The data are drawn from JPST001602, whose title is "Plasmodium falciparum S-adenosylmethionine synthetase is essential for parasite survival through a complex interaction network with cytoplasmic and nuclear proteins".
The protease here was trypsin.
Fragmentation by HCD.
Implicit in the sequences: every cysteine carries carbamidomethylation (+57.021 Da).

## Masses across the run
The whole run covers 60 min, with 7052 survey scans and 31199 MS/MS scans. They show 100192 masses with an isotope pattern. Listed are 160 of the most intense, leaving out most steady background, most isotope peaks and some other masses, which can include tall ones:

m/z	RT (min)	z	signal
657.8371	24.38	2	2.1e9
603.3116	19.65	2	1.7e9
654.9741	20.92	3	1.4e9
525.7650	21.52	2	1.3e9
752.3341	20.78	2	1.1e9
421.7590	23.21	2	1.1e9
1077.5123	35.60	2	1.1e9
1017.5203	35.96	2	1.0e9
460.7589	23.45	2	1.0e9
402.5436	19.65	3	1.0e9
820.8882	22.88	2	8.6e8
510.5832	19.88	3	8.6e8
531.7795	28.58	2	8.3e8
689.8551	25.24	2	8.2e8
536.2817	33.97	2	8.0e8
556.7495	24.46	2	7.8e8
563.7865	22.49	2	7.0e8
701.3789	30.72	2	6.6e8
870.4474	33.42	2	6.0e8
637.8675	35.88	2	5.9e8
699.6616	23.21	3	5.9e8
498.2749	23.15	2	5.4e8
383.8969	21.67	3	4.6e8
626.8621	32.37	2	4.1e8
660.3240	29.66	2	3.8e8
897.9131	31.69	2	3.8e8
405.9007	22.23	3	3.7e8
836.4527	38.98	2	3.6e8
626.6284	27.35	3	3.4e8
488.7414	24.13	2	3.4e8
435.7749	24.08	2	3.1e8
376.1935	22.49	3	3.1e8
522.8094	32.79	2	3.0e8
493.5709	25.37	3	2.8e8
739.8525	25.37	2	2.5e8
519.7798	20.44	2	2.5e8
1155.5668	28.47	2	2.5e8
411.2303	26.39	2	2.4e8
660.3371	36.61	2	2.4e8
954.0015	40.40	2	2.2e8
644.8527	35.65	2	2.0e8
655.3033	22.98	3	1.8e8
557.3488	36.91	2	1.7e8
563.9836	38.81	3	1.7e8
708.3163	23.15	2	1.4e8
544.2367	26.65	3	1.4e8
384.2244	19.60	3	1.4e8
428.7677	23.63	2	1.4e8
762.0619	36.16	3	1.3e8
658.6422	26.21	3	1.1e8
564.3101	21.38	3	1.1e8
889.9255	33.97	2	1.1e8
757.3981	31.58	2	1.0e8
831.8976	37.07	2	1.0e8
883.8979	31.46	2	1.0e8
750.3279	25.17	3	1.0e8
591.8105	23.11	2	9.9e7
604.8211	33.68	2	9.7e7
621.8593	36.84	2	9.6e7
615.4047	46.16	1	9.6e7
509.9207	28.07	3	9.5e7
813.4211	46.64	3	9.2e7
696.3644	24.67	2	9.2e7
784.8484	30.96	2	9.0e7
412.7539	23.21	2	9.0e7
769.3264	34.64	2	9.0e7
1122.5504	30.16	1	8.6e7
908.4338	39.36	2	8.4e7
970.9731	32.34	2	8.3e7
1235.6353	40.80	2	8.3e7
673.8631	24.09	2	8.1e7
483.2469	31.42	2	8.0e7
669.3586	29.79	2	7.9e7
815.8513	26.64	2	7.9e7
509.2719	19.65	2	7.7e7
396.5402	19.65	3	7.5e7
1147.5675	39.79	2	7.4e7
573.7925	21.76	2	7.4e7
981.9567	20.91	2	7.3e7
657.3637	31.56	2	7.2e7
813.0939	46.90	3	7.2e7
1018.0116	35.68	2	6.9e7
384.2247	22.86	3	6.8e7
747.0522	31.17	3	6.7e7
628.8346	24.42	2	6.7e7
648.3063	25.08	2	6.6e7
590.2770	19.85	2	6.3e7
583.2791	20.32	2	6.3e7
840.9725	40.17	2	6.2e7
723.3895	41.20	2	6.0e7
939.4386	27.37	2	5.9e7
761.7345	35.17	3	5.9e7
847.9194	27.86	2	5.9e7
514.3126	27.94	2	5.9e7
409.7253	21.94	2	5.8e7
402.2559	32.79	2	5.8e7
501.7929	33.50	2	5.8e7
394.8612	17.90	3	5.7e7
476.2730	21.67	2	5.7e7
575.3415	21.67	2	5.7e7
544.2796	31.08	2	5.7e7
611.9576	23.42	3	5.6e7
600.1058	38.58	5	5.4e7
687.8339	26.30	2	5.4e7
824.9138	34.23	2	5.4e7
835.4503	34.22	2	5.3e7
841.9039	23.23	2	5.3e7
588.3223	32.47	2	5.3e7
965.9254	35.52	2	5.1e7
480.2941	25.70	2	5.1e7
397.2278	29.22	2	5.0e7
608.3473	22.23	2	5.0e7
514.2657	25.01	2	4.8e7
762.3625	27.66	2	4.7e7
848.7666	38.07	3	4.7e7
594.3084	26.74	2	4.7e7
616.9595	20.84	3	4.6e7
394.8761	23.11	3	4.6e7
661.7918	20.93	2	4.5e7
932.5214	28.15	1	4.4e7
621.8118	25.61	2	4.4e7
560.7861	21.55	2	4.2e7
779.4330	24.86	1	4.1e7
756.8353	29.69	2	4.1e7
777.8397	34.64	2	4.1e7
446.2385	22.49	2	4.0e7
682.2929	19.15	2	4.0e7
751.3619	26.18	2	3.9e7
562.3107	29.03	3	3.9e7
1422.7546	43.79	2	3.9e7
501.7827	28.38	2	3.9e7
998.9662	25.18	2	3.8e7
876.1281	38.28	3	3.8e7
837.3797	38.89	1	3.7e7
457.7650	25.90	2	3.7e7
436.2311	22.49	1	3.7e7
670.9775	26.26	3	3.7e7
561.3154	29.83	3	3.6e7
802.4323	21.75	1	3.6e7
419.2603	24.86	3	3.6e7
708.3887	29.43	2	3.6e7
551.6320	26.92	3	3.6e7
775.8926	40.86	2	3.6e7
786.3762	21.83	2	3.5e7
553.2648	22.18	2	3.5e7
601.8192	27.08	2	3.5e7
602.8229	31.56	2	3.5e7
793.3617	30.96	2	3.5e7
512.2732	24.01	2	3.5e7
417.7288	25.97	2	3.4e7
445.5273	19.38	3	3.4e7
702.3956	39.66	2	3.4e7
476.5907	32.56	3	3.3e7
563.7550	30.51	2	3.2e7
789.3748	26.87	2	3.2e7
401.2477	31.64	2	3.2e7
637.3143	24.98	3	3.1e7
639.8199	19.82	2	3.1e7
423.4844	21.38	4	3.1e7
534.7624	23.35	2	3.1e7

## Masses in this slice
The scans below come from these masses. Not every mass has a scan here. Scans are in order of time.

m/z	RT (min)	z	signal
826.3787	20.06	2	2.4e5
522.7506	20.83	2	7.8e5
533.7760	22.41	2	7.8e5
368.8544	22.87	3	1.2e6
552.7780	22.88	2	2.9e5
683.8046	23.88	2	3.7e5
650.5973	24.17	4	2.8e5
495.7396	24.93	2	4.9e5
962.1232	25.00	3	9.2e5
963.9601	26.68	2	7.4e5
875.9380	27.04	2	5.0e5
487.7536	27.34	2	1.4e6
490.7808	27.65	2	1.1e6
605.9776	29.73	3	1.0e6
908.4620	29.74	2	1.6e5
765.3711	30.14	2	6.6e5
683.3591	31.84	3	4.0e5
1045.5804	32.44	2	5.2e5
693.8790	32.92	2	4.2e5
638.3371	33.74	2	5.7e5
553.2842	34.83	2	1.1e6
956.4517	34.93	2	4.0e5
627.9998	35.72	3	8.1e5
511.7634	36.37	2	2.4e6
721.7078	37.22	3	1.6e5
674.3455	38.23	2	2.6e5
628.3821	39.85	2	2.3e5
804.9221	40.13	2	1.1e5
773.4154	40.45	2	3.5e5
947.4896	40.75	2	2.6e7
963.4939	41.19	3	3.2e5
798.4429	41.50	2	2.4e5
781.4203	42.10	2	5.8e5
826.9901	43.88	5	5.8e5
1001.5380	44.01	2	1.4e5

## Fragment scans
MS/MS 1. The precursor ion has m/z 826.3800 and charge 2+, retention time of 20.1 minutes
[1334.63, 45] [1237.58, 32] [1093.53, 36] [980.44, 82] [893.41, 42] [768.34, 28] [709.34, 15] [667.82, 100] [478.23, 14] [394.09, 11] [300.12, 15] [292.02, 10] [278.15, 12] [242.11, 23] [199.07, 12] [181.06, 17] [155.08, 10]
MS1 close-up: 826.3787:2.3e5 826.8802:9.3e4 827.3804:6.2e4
Putative IDs:
- ESTPGSLSGTEQAEMK, 0.90
Marked peaks: 155.08 int PG; 199.07 b2-H2O; 242.11 int PGS; 278.15 y2; 300.12 b3-H2O; 478.23 y4; 667.82 y13^2+; 709.34 y14-H2O^2+; 893.41 y8; 980.44 y9; 1093.53 y10; 1237.58 y12; 1334.63 y13

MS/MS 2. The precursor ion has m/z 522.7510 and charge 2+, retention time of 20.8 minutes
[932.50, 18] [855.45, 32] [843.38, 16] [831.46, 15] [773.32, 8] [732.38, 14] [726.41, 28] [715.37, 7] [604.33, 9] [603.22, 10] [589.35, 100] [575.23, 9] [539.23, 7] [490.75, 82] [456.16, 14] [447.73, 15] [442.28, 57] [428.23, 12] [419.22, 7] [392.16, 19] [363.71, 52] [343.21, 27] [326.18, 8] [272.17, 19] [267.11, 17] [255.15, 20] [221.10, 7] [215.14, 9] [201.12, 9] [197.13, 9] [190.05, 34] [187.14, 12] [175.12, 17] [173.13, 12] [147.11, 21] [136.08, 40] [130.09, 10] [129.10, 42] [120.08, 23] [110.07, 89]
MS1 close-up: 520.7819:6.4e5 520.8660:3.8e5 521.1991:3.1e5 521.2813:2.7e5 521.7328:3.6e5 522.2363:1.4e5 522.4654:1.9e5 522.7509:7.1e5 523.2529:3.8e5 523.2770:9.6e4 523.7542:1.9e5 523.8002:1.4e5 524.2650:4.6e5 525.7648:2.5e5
Putative IDs:
- [+42.0106]-M[+15.9949]EHFVAPR, 0.99
Marked peaks: 110.07 imm. H; 120.08 imm. F; 175.12 y1; 190.05 b1; 255.15 y2-NH3; 267.11 int EH; 272.17 y2; 326.18 y3-NH3; 343.21 y3; 363.71 y6^2+; 392.16 b3-CH4SO; 419.22 y7-H2O^2+; 428.23 y7^2+; 442.28 y4; 456.16 b3; 490.75 prec-CH4SO^2+; 539.23 b4-CH4SO; 575.23 a4; 589.35 y5; 603.22 b4; 726.41 y6; 773.32 b6; 855.45 y7

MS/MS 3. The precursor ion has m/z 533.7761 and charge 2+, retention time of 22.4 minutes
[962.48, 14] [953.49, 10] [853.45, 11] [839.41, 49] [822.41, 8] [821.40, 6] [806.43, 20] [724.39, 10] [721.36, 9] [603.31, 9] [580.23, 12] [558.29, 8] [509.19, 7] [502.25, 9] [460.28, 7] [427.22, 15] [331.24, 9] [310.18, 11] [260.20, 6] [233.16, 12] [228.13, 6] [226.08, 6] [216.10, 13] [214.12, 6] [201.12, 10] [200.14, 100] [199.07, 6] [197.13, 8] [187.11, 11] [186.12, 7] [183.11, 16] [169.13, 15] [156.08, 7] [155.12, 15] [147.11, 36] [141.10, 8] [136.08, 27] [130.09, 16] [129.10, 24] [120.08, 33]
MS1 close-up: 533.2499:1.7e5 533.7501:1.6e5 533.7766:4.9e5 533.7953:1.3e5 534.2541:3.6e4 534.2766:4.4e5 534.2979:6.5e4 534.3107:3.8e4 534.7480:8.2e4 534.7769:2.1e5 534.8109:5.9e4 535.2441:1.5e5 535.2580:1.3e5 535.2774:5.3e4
Putative IDs:
- NIDTYEAIK, 0.99
Marked peaks: 129.10 y1-H2O; 130.09 y1-NH3; 136.08 imm. Y; 147.11 y1; 200.14 a2; 228.13 b2; 260.20 y2; 331.24 y3; 460.28 y4; 509.19 int DTYE; 724.39 y6; 821.40 y7-H2O; 839.41 y7

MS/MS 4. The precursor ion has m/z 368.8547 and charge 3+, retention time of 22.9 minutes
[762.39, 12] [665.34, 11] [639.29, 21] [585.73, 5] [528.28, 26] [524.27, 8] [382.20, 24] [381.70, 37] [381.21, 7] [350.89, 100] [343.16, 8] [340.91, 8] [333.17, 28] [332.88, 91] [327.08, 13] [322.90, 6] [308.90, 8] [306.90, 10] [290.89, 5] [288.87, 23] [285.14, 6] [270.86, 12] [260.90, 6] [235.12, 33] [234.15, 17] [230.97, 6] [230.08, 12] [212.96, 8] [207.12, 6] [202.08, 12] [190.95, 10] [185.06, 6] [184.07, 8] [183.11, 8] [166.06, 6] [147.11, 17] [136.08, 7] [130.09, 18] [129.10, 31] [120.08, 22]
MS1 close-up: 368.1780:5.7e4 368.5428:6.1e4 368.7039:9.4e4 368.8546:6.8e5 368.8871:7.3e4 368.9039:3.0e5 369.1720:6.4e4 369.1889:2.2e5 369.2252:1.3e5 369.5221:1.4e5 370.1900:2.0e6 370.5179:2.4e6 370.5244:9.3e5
Putative IDs:
- LNDPHFFSK, 0.99
Marked peaks: 120.08 imm. F; 129.10 y1-H2O; 130.09 y1-NH3; 147.11 y1; 234.15 y2; 333.17 y5^2+; 343.16 b3; 381.21 y3; 381.70 y6^2+; 528.28 y4; 665.34 y5; 762.39 y6

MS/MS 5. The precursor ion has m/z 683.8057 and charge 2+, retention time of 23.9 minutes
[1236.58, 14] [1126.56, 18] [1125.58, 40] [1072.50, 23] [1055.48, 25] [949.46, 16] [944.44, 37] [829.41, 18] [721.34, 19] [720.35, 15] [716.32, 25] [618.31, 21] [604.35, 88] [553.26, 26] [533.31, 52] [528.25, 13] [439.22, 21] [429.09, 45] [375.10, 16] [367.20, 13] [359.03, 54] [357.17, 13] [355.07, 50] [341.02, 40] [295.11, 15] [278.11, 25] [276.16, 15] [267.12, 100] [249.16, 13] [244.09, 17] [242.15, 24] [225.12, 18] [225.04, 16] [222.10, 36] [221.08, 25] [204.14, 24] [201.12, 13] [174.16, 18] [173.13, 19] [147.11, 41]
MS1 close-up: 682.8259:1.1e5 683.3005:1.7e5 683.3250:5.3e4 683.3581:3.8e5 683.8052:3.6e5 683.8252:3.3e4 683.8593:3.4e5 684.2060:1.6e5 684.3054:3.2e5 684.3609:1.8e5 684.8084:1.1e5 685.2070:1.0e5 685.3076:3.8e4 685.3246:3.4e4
Putative IDs:
- MYQDIYNYEK, 0.99
Marked peaks: 147.11 y1; 267.12 a2; 276.16 y2; 295.11 b2; 439.22 y3; 553.26 y4; 716.32 y5; 829.41 y6; 944.44 y7; 1055.48 y8-NH3; 1072.50 y8

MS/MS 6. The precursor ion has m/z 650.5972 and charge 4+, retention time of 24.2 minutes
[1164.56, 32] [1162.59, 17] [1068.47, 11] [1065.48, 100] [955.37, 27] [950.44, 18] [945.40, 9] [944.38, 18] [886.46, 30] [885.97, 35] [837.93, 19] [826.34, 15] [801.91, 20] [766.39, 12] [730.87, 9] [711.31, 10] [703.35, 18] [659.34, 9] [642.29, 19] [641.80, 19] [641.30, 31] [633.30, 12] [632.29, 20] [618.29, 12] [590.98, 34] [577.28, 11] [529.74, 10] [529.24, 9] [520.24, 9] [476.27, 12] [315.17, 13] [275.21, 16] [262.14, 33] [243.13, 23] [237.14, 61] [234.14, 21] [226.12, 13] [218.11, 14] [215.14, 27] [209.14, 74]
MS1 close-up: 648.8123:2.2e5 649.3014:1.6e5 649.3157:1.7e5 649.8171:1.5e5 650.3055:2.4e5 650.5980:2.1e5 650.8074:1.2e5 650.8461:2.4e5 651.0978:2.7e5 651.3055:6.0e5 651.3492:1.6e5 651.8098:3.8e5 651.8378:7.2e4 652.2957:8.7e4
Putative IDs:
- LSNLSVGSAPAAAAQVTTEKPSEDKK, 0.90
Marked peaks: 275.21 y2; 315.17 b3; 590.98 y17^3+; 703.35 y6; 730.87 y13^2+; 766.39 y14^2+; 801.91 y15^2+; 885.97 y17^2+; 1162.59 y10

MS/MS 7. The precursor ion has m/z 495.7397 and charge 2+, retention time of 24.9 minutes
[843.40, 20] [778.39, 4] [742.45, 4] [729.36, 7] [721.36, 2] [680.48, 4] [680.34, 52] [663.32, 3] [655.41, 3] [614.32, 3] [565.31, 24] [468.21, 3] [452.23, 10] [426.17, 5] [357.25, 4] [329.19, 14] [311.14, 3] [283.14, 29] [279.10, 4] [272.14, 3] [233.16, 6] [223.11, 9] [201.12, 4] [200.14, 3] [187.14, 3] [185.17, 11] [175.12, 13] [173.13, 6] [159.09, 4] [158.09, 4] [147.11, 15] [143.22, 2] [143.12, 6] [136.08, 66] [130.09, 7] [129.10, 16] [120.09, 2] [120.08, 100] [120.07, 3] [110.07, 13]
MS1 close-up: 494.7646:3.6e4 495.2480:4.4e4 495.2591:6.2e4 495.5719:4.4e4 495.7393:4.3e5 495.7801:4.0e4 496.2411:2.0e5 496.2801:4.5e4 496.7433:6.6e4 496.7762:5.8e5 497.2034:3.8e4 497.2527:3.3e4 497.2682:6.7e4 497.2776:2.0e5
Putative IDs:
- FYDLYNR, 0.98
Marked peaks: 120.08 imm. F; 136.08 imm. Y; 158.09 y1-NH3; 175.12 y1; 272.14 y2-NH3; 279.10 int YD; 283.14 a2; 311.14 b2; 426.17 b3; 452.23 y3; 565.31 y4; 680.34 y5; 843.40 y6

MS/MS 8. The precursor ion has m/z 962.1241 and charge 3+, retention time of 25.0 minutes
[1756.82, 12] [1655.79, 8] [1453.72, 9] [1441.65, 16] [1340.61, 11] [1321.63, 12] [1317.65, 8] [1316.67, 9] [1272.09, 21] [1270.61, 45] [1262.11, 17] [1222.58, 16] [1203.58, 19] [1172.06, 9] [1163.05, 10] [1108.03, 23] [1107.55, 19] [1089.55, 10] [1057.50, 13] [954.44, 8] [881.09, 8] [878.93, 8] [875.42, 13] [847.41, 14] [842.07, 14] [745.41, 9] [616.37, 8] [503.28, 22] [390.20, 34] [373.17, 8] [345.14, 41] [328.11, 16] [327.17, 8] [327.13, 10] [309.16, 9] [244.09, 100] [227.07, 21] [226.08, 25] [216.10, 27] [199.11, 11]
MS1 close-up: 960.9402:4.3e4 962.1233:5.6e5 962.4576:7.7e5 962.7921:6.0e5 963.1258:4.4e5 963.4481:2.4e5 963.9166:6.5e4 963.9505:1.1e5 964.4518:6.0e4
Putative IDs:
- NETPTQTNEITSDHLNTQDEIINEK, 0.99
Marked peaks: 199.11 int TP; 216.10 a2; 226.08 b2-H2O; 227.07 b2-NH3; 244.09 b2; 309.16 int PTQ-H2O; 327.13 b3-H2O; 327.17 int PTQ; 328.11 b3-NH3; 345.14 b3; 373.17 y3-NH3; 390.20 y3; 503.28 y4; 616.37 y5; 745.41 y6; 847.41 y22^3+; 878.93 y15^2+; 881.09 y23^3+; 1089.55 y9; 1107.55 y19^2+; 1163.05 y20-NH3^2+; 1203.58 y10; 1262.11 y22-NH3^2+; 1270.61 y22^2+; 1316.67 y11; 1453.72 y12; 1655.79 y14; 1756.82 y15

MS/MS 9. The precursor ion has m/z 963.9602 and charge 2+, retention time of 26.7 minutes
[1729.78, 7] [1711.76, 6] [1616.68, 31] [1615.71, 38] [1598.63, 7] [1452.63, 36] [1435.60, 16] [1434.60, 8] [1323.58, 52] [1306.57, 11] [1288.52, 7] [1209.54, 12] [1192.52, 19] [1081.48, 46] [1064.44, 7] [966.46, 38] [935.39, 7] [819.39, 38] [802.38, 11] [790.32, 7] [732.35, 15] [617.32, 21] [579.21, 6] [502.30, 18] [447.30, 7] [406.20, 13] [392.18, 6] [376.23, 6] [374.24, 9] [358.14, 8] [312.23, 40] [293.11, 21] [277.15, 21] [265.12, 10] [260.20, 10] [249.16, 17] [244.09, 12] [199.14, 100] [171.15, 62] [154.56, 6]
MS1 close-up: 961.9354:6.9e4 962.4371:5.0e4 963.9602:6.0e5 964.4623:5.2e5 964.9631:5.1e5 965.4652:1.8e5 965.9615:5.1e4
Putative IDs:
- VVIYENQDFSDDQNLK, 0.99
Marked peaks: 171.15 a2; 199.14 b2; 244.09 int EN; 249.16 int IY-CO; 260.20 y2; 265.12 int YE-CO; 277.15 int IY; 293.11 int YE; 312.23 b3; 374.24 y3; 376.23 int VIY; 406.20 int IYE; 502.30 y4; 617.32 y5; 732.35 y6; 819.39 y7; 966.46 y8; 1064.44 y9-NH3; 1081.48 y9; 1192.52 y10-NH3; 1209.54 y10; 1306.57 y11-NH3; 1323.58 y11; 1434.60 y12-H2O; 1435.60 y12-NH3; 1452.63 y12; 1615.71 y13; 1711.76 y14-NH3

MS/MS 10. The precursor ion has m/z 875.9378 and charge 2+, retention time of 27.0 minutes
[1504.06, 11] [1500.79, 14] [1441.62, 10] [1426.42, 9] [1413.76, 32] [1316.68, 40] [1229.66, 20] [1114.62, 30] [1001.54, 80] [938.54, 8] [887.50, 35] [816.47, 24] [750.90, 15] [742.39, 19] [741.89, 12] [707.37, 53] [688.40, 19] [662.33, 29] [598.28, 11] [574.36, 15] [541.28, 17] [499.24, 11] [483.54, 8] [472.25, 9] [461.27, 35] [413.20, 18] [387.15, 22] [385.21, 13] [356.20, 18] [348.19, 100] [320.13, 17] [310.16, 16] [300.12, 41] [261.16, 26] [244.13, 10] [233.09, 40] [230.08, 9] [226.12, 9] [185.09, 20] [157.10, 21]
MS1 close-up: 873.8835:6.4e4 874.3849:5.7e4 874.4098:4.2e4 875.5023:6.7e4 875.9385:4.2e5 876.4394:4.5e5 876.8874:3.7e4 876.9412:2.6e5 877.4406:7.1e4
Putative IDs:
- YSSPSDINAQNLISNK, 0.99
Marked peaks: 157.10 int SP-CO; 185.09 int SP; 233.09 b2-H2O; 244.13 y2-NH3; 261.16 y2; 300.12 int PSD; 320.13 b3-H2O; 348.19 y3; 356.20 int QNL; 387.15 int SPSD; 413.20 int PSDI; 461.27 y4; 574.36 y5; 688.40 y6; 707.37 y13^2+; 741.89 y14-H2O^2+; 742.39 y14-NH3^2+; 750.90 y14^2+; 816.47 y7; 887.50 y8; 1001.54 y9; 1114.62 y10; 1229.66 y11; 1316.68 y12; 1413.76 y13; 1500.79 y14

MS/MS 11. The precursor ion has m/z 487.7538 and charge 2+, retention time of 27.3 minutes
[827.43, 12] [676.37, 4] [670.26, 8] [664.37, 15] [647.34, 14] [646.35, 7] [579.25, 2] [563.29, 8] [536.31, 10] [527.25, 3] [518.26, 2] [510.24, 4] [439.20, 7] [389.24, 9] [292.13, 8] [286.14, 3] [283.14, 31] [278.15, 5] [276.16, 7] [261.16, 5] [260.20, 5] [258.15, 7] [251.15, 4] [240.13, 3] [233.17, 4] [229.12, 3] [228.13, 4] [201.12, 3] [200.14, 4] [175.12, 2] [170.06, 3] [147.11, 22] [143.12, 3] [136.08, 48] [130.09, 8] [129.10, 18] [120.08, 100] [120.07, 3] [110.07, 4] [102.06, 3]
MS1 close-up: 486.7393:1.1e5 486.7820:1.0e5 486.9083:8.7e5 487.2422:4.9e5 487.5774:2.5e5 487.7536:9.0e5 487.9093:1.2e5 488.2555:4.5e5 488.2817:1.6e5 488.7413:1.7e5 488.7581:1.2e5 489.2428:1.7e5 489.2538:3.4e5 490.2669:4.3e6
Putative IDs:
- FYQFIEK, 0.99
Marked peaks: 102.06 imm. E; 120.08 imm. F; 129.10 y1-H2O; 130.09 y1-NH3; 136.08 imm. Y; 147.11 y1; 233.17 int FI-CO; 258.15 y2-H2O; 261.16 int FI; 276.16 y2; 283.14 a2; 292.13 int YQ; 389.24 y3; 439.20 b3; 518.26 int QFIE; 536.31 y4; 646.35 y5-H2O; 647.34 y5-NH3; 664.37 y5; 827.43 y6

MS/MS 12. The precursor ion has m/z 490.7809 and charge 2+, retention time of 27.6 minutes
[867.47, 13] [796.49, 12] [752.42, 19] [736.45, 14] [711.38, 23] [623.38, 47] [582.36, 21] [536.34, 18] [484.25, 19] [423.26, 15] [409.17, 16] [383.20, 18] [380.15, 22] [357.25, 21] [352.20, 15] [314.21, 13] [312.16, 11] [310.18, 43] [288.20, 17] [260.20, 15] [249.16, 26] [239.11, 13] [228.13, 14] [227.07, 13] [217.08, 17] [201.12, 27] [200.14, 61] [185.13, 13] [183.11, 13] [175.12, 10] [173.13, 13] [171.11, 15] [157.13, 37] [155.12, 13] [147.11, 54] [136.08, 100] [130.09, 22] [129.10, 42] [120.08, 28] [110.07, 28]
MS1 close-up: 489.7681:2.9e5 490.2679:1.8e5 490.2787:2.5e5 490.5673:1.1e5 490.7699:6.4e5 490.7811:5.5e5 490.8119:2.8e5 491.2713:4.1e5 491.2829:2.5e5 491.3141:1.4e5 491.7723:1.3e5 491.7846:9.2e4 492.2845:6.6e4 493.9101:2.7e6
Putative IDs:
- LGVNITHLN, 0.90
Marked peaks: 110.07 imm. H; 171.11 b2; 228.13 y2-H2O; 383.20 y3; 484.25 y4; 711.38 y6; 867.47 y8

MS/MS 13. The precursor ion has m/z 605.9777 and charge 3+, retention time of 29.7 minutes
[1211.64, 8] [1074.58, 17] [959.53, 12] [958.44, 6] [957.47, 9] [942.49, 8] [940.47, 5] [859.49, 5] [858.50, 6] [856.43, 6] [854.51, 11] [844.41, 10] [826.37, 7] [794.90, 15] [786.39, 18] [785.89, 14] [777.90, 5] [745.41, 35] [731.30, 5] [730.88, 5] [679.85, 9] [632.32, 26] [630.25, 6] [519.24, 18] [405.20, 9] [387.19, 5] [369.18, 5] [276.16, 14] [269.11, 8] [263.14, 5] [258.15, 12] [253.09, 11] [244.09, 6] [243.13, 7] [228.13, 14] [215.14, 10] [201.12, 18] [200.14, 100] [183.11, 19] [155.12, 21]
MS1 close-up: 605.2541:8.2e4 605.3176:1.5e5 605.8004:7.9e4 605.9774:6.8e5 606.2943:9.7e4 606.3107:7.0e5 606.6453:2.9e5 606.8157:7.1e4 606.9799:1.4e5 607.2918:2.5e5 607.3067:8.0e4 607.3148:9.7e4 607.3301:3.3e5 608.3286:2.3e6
Putative IDs:
- NIETFHDTILLNEEK, 0.99
Marked peaks: 200.14 a2; 215.14 int TI; 228.13 b2; 243.13 int IE; 244.09 int NE; 253.09 int HD; 258.15 y2-H2O; 276.16 y2; 387.19 y3-H2O; 405.20 y3; 519.24 y4; 632.32 y5; 679.85 y11^2+; 745.41 y6; 785.89 y13-H2O^2+; 786.39 y13-NH3^2+; 794.90 y13^2+; 858.50 y7; 958.44 b8; 959.53 y8; 1074.58 y9; 1211.64 y10

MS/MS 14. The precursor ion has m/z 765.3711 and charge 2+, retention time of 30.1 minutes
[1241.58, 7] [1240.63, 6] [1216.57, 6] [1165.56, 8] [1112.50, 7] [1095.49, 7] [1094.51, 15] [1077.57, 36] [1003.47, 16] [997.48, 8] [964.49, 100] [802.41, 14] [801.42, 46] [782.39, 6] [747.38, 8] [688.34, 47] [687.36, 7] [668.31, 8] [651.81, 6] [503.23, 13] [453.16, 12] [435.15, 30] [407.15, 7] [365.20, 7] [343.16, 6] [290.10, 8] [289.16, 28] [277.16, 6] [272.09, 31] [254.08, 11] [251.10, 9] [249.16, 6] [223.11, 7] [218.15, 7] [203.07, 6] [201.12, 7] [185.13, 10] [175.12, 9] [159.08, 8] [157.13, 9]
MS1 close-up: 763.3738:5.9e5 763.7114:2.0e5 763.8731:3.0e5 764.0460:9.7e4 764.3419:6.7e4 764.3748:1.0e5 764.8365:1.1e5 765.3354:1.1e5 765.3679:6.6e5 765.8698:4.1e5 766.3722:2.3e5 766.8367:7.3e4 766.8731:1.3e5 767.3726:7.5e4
Putative IDs:
- DSSYIYIGNLDNR, 0.99
Marked peaks: 175.12 y1; 203.07 b2; 223.11 int SY-CO; 249.16 int YI-CO; 251.10 int SY; 272.09 b3-H2O; 277.16 int YI; 289.16 y2; 290.10 b3; 343.16 int NLD; 435.15 b4-H2O; 453.16 b4; 688.34 y6; 801.42 y7; 964.49 y8; 1077.57 y9; 1240.63 y10; 1241.58 b11

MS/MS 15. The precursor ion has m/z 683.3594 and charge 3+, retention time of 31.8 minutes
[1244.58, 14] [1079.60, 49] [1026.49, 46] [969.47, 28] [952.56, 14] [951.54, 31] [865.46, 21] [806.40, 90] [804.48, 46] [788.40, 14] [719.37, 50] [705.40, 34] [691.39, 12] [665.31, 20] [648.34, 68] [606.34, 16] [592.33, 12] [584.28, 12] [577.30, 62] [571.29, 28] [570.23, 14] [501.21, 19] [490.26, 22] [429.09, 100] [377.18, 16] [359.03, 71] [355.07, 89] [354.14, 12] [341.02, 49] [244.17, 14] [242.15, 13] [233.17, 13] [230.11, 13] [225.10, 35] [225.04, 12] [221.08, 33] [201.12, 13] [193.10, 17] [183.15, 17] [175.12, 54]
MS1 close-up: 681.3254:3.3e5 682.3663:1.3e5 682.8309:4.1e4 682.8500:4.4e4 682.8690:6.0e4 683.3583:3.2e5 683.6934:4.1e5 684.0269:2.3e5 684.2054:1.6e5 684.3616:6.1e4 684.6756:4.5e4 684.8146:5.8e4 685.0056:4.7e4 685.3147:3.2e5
Putative IDs:
- IGAIHNVVFAGYSAASLSDR, 0.99
Marked peaks: 175.12 y1; 201.12 int SL; 230.11 int SAA; 242.15 b3; 377.18 y3; 490.26 y4; 577.30 y5; 606.34 b6; 648.34 y6; 705.40 b7; 719.37 y7; 788.40 y8-H2O; 804.48 b8; 806.40 y8; 951.54 b9; 969.47 y9; 1026.49 y10; 1079.60 b11; 1244.58 y12

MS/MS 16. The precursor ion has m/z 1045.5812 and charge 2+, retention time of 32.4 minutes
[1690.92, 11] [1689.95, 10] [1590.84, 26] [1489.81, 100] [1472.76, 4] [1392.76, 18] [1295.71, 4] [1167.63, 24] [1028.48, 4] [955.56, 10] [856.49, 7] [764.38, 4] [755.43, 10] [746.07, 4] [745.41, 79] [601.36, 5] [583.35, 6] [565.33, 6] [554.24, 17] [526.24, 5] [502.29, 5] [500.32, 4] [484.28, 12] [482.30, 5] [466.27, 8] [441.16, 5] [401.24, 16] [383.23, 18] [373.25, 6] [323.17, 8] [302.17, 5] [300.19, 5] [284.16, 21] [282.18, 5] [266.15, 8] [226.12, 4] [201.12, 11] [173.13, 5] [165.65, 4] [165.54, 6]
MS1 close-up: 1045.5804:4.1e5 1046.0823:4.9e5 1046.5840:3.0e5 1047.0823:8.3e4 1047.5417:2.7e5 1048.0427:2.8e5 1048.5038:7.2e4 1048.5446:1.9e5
Putative IDs:
- VTTVVTPPQPDVTPSPLSVR, 0.99
Marked peaks: 173.13 a2; 201.12 b2; 226.12 int PQ; 282.18 int TVV-H2O; 284.16 b3-H2O; 300.19 int TVV; 302.17 b3; 323.17 int PPQ; 373.25 a4; 383.23 b4-H2O; 401.24 b4; 482.30 b5-H2O; 500.32 b5; 583.35 b6-H2O; 601.36 b6; 745.41 y14^2+; 755.43 y7; 856.49 y8; 955.56 y9; 1167.63 y11; 1295.71 y12; 1392.76 y13; 1472.76 y14-NH3; 1489.81 y14; 1590.84 y15; 1689.95 y16

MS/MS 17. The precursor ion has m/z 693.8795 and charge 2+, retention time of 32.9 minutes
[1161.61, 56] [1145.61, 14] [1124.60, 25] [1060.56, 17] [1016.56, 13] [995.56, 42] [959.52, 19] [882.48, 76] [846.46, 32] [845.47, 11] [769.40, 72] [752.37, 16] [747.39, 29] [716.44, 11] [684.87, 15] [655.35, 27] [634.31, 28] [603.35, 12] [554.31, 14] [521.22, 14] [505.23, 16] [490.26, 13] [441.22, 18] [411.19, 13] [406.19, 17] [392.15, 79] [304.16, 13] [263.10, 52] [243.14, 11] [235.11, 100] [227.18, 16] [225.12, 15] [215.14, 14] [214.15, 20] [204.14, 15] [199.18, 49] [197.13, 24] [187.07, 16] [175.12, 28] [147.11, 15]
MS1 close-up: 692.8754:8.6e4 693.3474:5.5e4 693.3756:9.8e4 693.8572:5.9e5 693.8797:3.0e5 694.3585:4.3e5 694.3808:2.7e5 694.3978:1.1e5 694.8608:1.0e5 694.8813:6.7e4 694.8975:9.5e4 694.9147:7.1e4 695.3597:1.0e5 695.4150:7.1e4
Putative IDs:
- QLEGIVILDSDGK, 0.99
Marked peaks: 147.11 y1; 204.14 y2; 214.15 a2; 225.12 b2-NH3; 406.19 y4; 411.19 b4-NH3; 521.22 y5; 634.31 y6; 684.87 prec-H2O^2+; 747.39 y7; 846.46 y8; 1016.56 y10; 1145.61 y11
Probably mixed in: DFELLNTLHER, 2+, precursor 693.86. Ions: 175.12 y1; 263.10 b2; 304.16 y2; 392.15 b3; 441.22 y3; 505.23 b4; 554.31 y4; 655.35 y5; 769.40 y6; 882.48 y7; 995.56 y8; 1124.60 y9

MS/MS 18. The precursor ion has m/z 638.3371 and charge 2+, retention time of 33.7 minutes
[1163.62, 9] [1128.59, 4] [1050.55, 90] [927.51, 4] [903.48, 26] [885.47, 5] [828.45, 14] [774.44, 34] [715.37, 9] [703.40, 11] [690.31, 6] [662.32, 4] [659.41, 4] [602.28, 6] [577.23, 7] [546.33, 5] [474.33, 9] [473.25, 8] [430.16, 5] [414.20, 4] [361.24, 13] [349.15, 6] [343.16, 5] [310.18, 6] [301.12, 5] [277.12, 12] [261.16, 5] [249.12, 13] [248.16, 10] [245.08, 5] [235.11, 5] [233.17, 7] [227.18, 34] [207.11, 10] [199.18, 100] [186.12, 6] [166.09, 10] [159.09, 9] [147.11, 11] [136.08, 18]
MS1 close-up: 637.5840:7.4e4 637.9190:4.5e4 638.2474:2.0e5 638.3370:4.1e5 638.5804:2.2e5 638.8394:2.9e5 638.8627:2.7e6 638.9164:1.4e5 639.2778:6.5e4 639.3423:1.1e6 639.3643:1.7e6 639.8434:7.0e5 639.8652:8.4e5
Putative IDs:
- FSNVLLEYYK, 0.99
Marked peaks: 136.08 imm. Y; 147.11 y1; 207.11 a2; 235.11 b2; 310.18 y2; 349.15 b3; 473.25 y3; 602.28 y4; 715.37 y5; 828.45 y6; 927.51 y7; 1128.59 y9

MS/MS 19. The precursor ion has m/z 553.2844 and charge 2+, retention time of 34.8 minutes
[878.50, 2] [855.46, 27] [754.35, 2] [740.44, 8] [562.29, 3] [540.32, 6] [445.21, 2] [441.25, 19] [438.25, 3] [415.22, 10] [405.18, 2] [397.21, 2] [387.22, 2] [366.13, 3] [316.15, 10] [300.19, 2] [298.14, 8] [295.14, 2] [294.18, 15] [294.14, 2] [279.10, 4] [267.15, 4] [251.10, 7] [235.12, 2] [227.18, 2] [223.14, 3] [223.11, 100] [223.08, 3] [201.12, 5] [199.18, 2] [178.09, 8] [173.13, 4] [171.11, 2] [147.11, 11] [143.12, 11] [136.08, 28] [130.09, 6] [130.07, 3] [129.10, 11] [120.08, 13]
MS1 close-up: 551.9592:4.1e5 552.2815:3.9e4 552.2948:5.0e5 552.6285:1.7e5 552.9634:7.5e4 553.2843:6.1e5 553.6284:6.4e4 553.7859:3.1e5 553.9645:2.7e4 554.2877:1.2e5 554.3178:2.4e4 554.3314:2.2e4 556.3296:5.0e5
Putative IDs:
- SYDSLVFFK, 0.99
Marked peaks: 120.08 imm. F; 129.10 y1-H2O; 130.09 y1-NH3; 136.08 imm. Y; 147.11 y1; 173.13 int SL-CO; 201.12 int SL; 223.11 a2; 251.10 b2; 267.15 int FF-CO; 279.10 int YD; 294.18 y2; 295.14 int FF; 298.14 int DSL-H2O; 300.19 int SLV; 316.15 int DSL; 366.13 b3; 415.22 int DSLV; 441.25 y3; 540.32 y4; 740.44 y6; 855.46 y7

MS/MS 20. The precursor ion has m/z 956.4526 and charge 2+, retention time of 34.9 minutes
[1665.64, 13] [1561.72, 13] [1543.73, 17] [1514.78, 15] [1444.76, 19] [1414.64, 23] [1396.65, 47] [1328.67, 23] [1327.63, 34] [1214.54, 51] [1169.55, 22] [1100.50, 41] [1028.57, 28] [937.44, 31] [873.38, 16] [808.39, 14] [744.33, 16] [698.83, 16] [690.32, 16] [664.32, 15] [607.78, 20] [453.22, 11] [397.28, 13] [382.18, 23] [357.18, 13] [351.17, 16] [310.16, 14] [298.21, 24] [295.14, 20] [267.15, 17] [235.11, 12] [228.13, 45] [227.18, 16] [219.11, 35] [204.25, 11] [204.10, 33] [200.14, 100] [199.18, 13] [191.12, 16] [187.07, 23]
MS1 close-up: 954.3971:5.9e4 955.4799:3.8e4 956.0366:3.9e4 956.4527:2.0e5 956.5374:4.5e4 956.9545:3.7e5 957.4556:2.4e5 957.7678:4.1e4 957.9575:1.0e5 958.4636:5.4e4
Putative IDs:
- NIETNVHEYNISFFAN, 0.99
Marked peaks: 187.07 y2-NH3; 191.12 int FA-CO; 200.14 a2; 204.10 y2; 219.11 int FA; 228.13 b2; 235.11 int SF; 267.15 int FF-CO; 295.14 int FF; 351.17 y3; 357.18 b3; 382.18 int SFF; 607.78 b10^2+; 664.32 b11^2+; 698.83 b12-H2O^2+; 808.39 b7; 937.44 b8; 1100.50 b9; 1214.54 b10; 1327.63 b11; 1396.65 b12-H2O; 1414.64 b12; 1543.73 b13-H2O; 1561.72 b13

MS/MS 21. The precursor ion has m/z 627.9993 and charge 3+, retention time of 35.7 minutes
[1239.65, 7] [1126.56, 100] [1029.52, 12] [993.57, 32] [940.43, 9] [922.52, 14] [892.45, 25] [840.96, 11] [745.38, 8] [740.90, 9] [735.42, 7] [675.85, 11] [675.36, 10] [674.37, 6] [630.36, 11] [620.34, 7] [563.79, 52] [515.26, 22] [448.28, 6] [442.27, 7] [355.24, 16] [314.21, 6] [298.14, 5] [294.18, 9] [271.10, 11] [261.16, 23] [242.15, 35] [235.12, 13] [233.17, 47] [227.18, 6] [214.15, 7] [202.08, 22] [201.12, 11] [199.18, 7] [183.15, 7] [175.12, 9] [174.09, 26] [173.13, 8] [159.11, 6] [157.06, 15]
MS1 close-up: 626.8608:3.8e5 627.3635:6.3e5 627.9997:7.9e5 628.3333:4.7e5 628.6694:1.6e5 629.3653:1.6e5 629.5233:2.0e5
Putative IDs:
- NSSLLQIPHFDENIVR, 0.99
Marked peaks: 173.13 int SL-CO; 174.09 a2; 175.12 y1; 199.18 int LL-CO; 201.12 int SL; 202.08 b2; 214.15 int LQ-CO; 227.18 int LL; 235.12 int PH; 242.15 int LQ; 271.10 b3-H2O; 355.24 int LLQ; 515.26 y8^2+; 563.79 y9^2+; 620.34 y10^2+; 630.36 y5; 675.36 y11-H2O^2+; 675.85 y11-NH3^2+; 740.90 y12^2+; 745.38 y6; 840.96 y14^2+; 892.45 y7; 1029.52 y8; 1126.56 y9; 1239.65 y10

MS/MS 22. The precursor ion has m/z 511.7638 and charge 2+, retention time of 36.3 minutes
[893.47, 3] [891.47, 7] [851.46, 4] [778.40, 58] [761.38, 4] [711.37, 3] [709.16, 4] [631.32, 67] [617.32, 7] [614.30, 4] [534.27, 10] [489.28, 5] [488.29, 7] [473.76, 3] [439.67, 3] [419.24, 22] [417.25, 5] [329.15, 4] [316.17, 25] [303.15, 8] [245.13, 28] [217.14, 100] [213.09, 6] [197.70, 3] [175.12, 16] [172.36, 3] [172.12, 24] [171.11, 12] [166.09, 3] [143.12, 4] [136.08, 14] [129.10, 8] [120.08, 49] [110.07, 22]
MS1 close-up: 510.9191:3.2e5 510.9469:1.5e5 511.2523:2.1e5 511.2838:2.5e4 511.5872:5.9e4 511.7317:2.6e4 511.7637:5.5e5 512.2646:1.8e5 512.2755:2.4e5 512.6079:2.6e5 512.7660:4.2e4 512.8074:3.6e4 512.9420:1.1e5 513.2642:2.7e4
Putative IDs: unidentified

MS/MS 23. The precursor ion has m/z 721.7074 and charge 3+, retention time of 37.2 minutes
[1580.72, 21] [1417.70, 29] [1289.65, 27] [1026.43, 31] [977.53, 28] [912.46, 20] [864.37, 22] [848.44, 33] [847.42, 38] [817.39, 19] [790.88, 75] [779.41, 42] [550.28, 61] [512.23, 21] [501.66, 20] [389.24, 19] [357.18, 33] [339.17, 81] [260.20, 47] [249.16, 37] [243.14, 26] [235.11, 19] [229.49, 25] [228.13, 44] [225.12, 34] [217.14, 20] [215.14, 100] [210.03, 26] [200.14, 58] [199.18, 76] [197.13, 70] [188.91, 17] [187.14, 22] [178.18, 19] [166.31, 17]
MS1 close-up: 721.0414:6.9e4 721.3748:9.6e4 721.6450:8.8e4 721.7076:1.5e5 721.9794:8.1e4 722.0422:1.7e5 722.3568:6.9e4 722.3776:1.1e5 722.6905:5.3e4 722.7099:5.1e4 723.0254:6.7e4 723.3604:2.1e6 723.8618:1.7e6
Putative IDs:
- ELNIIYESSHFVQVDELK, 0.90
Marked peaks: 215.14 a2; 225.12 b2-H2O; 243.14 b2; 260.20 y2; 339.17 b3-H2O; 357.18 b3; 389.24 y3; 790.88 y13^2+; 847.42 y14^2+; 977.53 y8; 1417.70 y12

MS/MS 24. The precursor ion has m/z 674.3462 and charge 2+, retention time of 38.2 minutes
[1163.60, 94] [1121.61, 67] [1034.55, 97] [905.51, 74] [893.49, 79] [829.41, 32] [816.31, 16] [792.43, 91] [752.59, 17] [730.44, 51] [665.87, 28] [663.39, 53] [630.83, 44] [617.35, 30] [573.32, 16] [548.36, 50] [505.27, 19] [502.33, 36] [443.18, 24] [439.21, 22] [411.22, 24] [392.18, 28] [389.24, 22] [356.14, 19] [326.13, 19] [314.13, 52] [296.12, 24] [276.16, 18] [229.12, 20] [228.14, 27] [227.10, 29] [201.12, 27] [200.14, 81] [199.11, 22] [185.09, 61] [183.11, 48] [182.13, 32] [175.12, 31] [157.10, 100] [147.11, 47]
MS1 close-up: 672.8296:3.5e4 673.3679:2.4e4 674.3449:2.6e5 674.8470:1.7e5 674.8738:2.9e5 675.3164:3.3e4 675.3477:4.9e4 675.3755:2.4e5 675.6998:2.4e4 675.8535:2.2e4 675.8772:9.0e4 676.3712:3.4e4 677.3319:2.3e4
Putative IDs:
- SPEELEDLFLR, 0.99
Marked peaks: 157.10 a2; 175.12 y1; 185.09 b2; 199.11 int PE-CO; 201.12 int DL-CO; 227.10 int PE; 229.12 int DL; 296.12 b3-H2O; 314.13 b3; 356.14 int PEE; 443.18 b4; 548.36 y4; 630.83 y10^2+; 663.39 y5; 792.43 y6; 905.51 y7; 1034.55 y8; 1163.60 y9
Probably mixed in: QVDLYIDLLEK, 2+, precursor 674.87. Ions: 147.11 y1; 228.14 b2; 276.16 y2; 389.24 y3; 617.35 y5; 730.44 y6; 893.49 y7; 1121.61 y9

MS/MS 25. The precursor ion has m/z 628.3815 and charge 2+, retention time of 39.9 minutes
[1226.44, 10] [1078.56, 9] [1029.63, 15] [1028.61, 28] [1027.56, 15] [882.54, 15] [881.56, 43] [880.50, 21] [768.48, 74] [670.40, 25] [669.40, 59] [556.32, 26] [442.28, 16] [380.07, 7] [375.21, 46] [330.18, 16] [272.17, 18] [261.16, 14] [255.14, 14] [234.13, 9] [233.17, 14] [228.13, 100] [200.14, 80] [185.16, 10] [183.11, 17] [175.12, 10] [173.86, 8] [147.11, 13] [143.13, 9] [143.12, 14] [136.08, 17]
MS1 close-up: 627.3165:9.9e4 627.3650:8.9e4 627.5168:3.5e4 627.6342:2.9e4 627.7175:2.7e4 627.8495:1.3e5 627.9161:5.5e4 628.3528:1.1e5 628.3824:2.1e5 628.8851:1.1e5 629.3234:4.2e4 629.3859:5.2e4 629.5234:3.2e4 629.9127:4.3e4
Putative IDs:
- LNFLVLNGIPR, 0.99
Marked peaks: 175.12 y1; 200.14 a2; 228.13 b2; 233.17 int FL-CO; 255.14 y2-NH3; 261.16 int FL; 272.17 y2; 375.21 b3; 556.32 y5; 669.40 y6; 768.48 y7; 881.56 y8

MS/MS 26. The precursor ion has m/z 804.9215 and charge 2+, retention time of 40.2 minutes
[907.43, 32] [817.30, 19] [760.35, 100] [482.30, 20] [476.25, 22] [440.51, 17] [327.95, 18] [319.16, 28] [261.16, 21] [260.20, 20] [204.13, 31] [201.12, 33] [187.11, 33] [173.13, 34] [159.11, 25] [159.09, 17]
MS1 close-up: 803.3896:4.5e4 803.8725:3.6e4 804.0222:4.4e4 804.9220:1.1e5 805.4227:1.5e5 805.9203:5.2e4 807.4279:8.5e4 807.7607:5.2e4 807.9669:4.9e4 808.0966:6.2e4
Putative IDs:
- ISQFLIFPPMQCK, 0.90
Marked peaks: 173.13 a2; 201.12 b2; 261.16 int FL; 476.25 b4; 760.35 y6; 907.43 y7

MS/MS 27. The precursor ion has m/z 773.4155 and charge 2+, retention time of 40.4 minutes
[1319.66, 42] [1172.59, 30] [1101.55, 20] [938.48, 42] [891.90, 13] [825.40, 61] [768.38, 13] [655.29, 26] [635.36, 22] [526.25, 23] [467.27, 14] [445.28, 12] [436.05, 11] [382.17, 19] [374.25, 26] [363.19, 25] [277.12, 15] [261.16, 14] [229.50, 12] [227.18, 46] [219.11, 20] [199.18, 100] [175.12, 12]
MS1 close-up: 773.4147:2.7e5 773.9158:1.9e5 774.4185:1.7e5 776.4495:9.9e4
Putative IDs:
- LIFAYLGIEYTDK, 0.99
Marked peaks: 199.18 a2; 219.11 int FA; 227.18 b2; 261.16 int IF; 363.19 y3; 374.25 b3; 382.17 int FAY; 445.28 b4; 526.25 y4; 655.29 y5; 768.38 y6; 825.40 y7; 938.48 y8; 1101.55 y9; 1172.59 y10; 1319.66 y11

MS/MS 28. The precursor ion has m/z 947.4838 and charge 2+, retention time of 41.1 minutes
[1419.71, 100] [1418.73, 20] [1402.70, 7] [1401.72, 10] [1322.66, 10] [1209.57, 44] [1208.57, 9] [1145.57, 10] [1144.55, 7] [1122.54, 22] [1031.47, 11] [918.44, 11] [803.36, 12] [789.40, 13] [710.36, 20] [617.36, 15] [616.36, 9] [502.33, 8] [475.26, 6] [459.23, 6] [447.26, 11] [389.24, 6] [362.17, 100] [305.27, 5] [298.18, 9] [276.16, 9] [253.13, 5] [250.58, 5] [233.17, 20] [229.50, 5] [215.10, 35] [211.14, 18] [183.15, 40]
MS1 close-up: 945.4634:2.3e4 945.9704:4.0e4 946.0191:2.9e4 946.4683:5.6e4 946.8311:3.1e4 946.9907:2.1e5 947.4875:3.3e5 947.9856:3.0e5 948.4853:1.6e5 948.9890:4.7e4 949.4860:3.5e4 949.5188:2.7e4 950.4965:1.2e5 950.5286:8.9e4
Putative IDs:
- VDFIPISGFEGDN[+0.9840]LIEK, 0.98
Marked peaks: 183.15 int IP-CO; 211.14 int IP; 215.10 b2; 276.16 y2; 298.18 int PIS; 362.17 b3; 389.24 y3; 447.26 a4; 475.26 b4; 502.33 y4; 617.36 y5; 710.36 y13^2+; 789.40 y7; 918.44 y8; 1122.54 y10; 1144.55 b11-H2O; 1209.57 y11; 1322.66 y12; 1401.72 y13-H2O; 1402.70 y13-NH3; 1419.71 y13

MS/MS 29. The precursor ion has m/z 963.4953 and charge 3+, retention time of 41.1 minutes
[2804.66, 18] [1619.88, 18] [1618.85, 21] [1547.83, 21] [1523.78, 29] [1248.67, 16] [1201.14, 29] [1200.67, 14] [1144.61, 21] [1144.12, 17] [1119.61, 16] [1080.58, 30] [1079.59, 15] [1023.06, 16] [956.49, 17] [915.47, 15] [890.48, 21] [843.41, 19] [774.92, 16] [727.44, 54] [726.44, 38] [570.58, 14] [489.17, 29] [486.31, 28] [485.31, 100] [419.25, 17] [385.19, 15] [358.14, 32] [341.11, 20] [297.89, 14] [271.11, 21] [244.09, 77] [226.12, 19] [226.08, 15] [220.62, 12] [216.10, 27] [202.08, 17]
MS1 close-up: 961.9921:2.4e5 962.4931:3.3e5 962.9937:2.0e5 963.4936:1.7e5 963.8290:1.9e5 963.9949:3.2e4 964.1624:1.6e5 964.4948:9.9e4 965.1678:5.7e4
Putative IDs:
- NENMLENAQLIAHLNNIIENDPQLK, 0.90
Marked peaks: 216.10 a2; 226.08 b2-H2O; 226.12 int PQ; 244.09 b2; 341.11 b3-NH3; 358.14 b3; 485.31 y4; 489.17 b4; 843.41 y7; 956.49 y8; 1079.59 y19^2+; 1144.12 y20^2+; 1200.67 y21^2+; 1547.83 y13; 1618.85 y14

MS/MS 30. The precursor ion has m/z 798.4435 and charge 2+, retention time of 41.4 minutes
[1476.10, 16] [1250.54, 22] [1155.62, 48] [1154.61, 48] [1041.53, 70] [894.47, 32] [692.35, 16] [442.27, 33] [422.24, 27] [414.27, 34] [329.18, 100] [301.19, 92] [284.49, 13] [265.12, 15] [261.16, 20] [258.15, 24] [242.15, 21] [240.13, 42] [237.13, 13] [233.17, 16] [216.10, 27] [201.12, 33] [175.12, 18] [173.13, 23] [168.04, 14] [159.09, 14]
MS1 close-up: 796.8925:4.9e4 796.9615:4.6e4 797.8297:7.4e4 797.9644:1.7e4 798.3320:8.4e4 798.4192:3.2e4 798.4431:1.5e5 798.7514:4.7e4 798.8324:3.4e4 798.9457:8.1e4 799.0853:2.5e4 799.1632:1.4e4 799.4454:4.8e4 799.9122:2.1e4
Putative IDs: not identified

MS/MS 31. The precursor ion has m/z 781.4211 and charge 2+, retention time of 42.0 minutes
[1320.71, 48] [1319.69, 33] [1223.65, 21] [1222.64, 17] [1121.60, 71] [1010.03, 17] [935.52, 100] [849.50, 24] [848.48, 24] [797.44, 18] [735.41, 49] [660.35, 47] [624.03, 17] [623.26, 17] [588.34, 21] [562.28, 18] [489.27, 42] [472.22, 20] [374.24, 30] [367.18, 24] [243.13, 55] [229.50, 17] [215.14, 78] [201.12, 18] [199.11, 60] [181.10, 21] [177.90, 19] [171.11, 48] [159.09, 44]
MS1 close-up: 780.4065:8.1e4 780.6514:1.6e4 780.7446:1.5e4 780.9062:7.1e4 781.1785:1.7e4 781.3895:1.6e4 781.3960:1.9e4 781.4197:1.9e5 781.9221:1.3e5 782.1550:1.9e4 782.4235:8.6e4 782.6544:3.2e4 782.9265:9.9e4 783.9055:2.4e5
Putative IDs:
- LEPTWSLFVDNLK, 0.99
Marked peaks: 159.09 imm. W; 171.11 int PT-CO; 181.10 int PT-H2O; 199.11 int PT; 201.12 int SL; 215.14 a2; 243.13 b2; 374.24 y3; 472.22 int PTWS; 489.27 y4; 588.34 y5; 660.35 y11^2+; 735.41 y6; 848.48 y7; 935.52 y8; 1121.60 y9; 1222.64 y10; 1223.65 y10 13C; 1319.69 y11

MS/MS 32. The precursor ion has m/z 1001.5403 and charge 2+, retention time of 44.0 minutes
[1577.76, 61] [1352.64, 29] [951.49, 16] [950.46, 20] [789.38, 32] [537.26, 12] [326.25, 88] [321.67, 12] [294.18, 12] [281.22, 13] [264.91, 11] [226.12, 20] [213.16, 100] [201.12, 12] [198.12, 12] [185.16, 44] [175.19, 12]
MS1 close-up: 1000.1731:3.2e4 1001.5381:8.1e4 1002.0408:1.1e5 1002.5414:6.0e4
Putative IDs:
- LVIVPQSTVDNWLNEFK, 0.90
Marked peaks: 185.16 a2; 198.12 int PQ-CO; 201.12 int TV; 213.16 b2; 226.12 int PQ; 294.18 y2; 326.25 b3; 537.26 y4; 789.38 y13^2+; 950.46 y7; 1352.64 y11; 1577.76 y13

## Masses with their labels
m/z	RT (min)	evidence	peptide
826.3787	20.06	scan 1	ESTPGSLSGTEQAEMK
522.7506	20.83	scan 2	[+42.0106]-M[+15.9949]EHFVAPR
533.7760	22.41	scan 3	NIDTYEAIK
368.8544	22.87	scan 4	LNDPHFFSK
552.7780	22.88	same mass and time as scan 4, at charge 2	LNDPHFFSK
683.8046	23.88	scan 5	MYQDIYNYEK
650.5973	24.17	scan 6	LSNLSVGSAPAAAAQVTTEKPSEDKK
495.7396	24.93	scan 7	FYDLYNR
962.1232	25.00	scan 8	NETPTQTNEITSDHLNTQDEIINEK
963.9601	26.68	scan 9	VVIYENQDFSDDQNLK
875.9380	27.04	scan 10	YSSPSDINAQNLISNK
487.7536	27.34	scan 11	FYQFIEK
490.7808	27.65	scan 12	LGVNITHLN
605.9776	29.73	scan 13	NIETFHDTILLNEEK
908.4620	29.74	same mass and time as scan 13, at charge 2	NIETFHDTILLNEEK
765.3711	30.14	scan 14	DSSYIYIGNLDNR
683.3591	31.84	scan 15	IGAIHNVVFAGYSAASLSDR
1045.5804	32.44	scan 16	VTTVVTPPQPDVTPSPLSVR
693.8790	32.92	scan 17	QLEGIVILDSDGK
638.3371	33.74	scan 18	FSNVLLEYYK
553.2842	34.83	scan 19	SYDSLVFFK
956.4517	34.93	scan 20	NIETNVHEYNISFFAN
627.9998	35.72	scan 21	NSSLLQIPHFDENIVR
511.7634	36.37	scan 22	no label
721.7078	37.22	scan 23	ELNIIYESSHFVQVDELK
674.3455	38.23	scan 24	SPEELEDLFLR
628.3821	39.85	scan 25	LNFLVLNGIPR
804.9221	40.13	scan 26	ISQFLIFPPMQCK
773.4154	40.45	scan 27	LIFAYLGIEYTDK
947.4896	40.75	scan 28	VDFIPISGFEGDN[+0.9840]LIEK
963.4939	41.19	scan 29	NENMLENAQLIAHLNNIIENDPQLK
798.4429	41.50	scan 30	no label
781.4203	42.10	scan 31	LEPTWSLFVDNLK
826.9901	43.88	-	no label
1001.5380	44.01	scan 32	LVIVPQSTVDNWLNEFK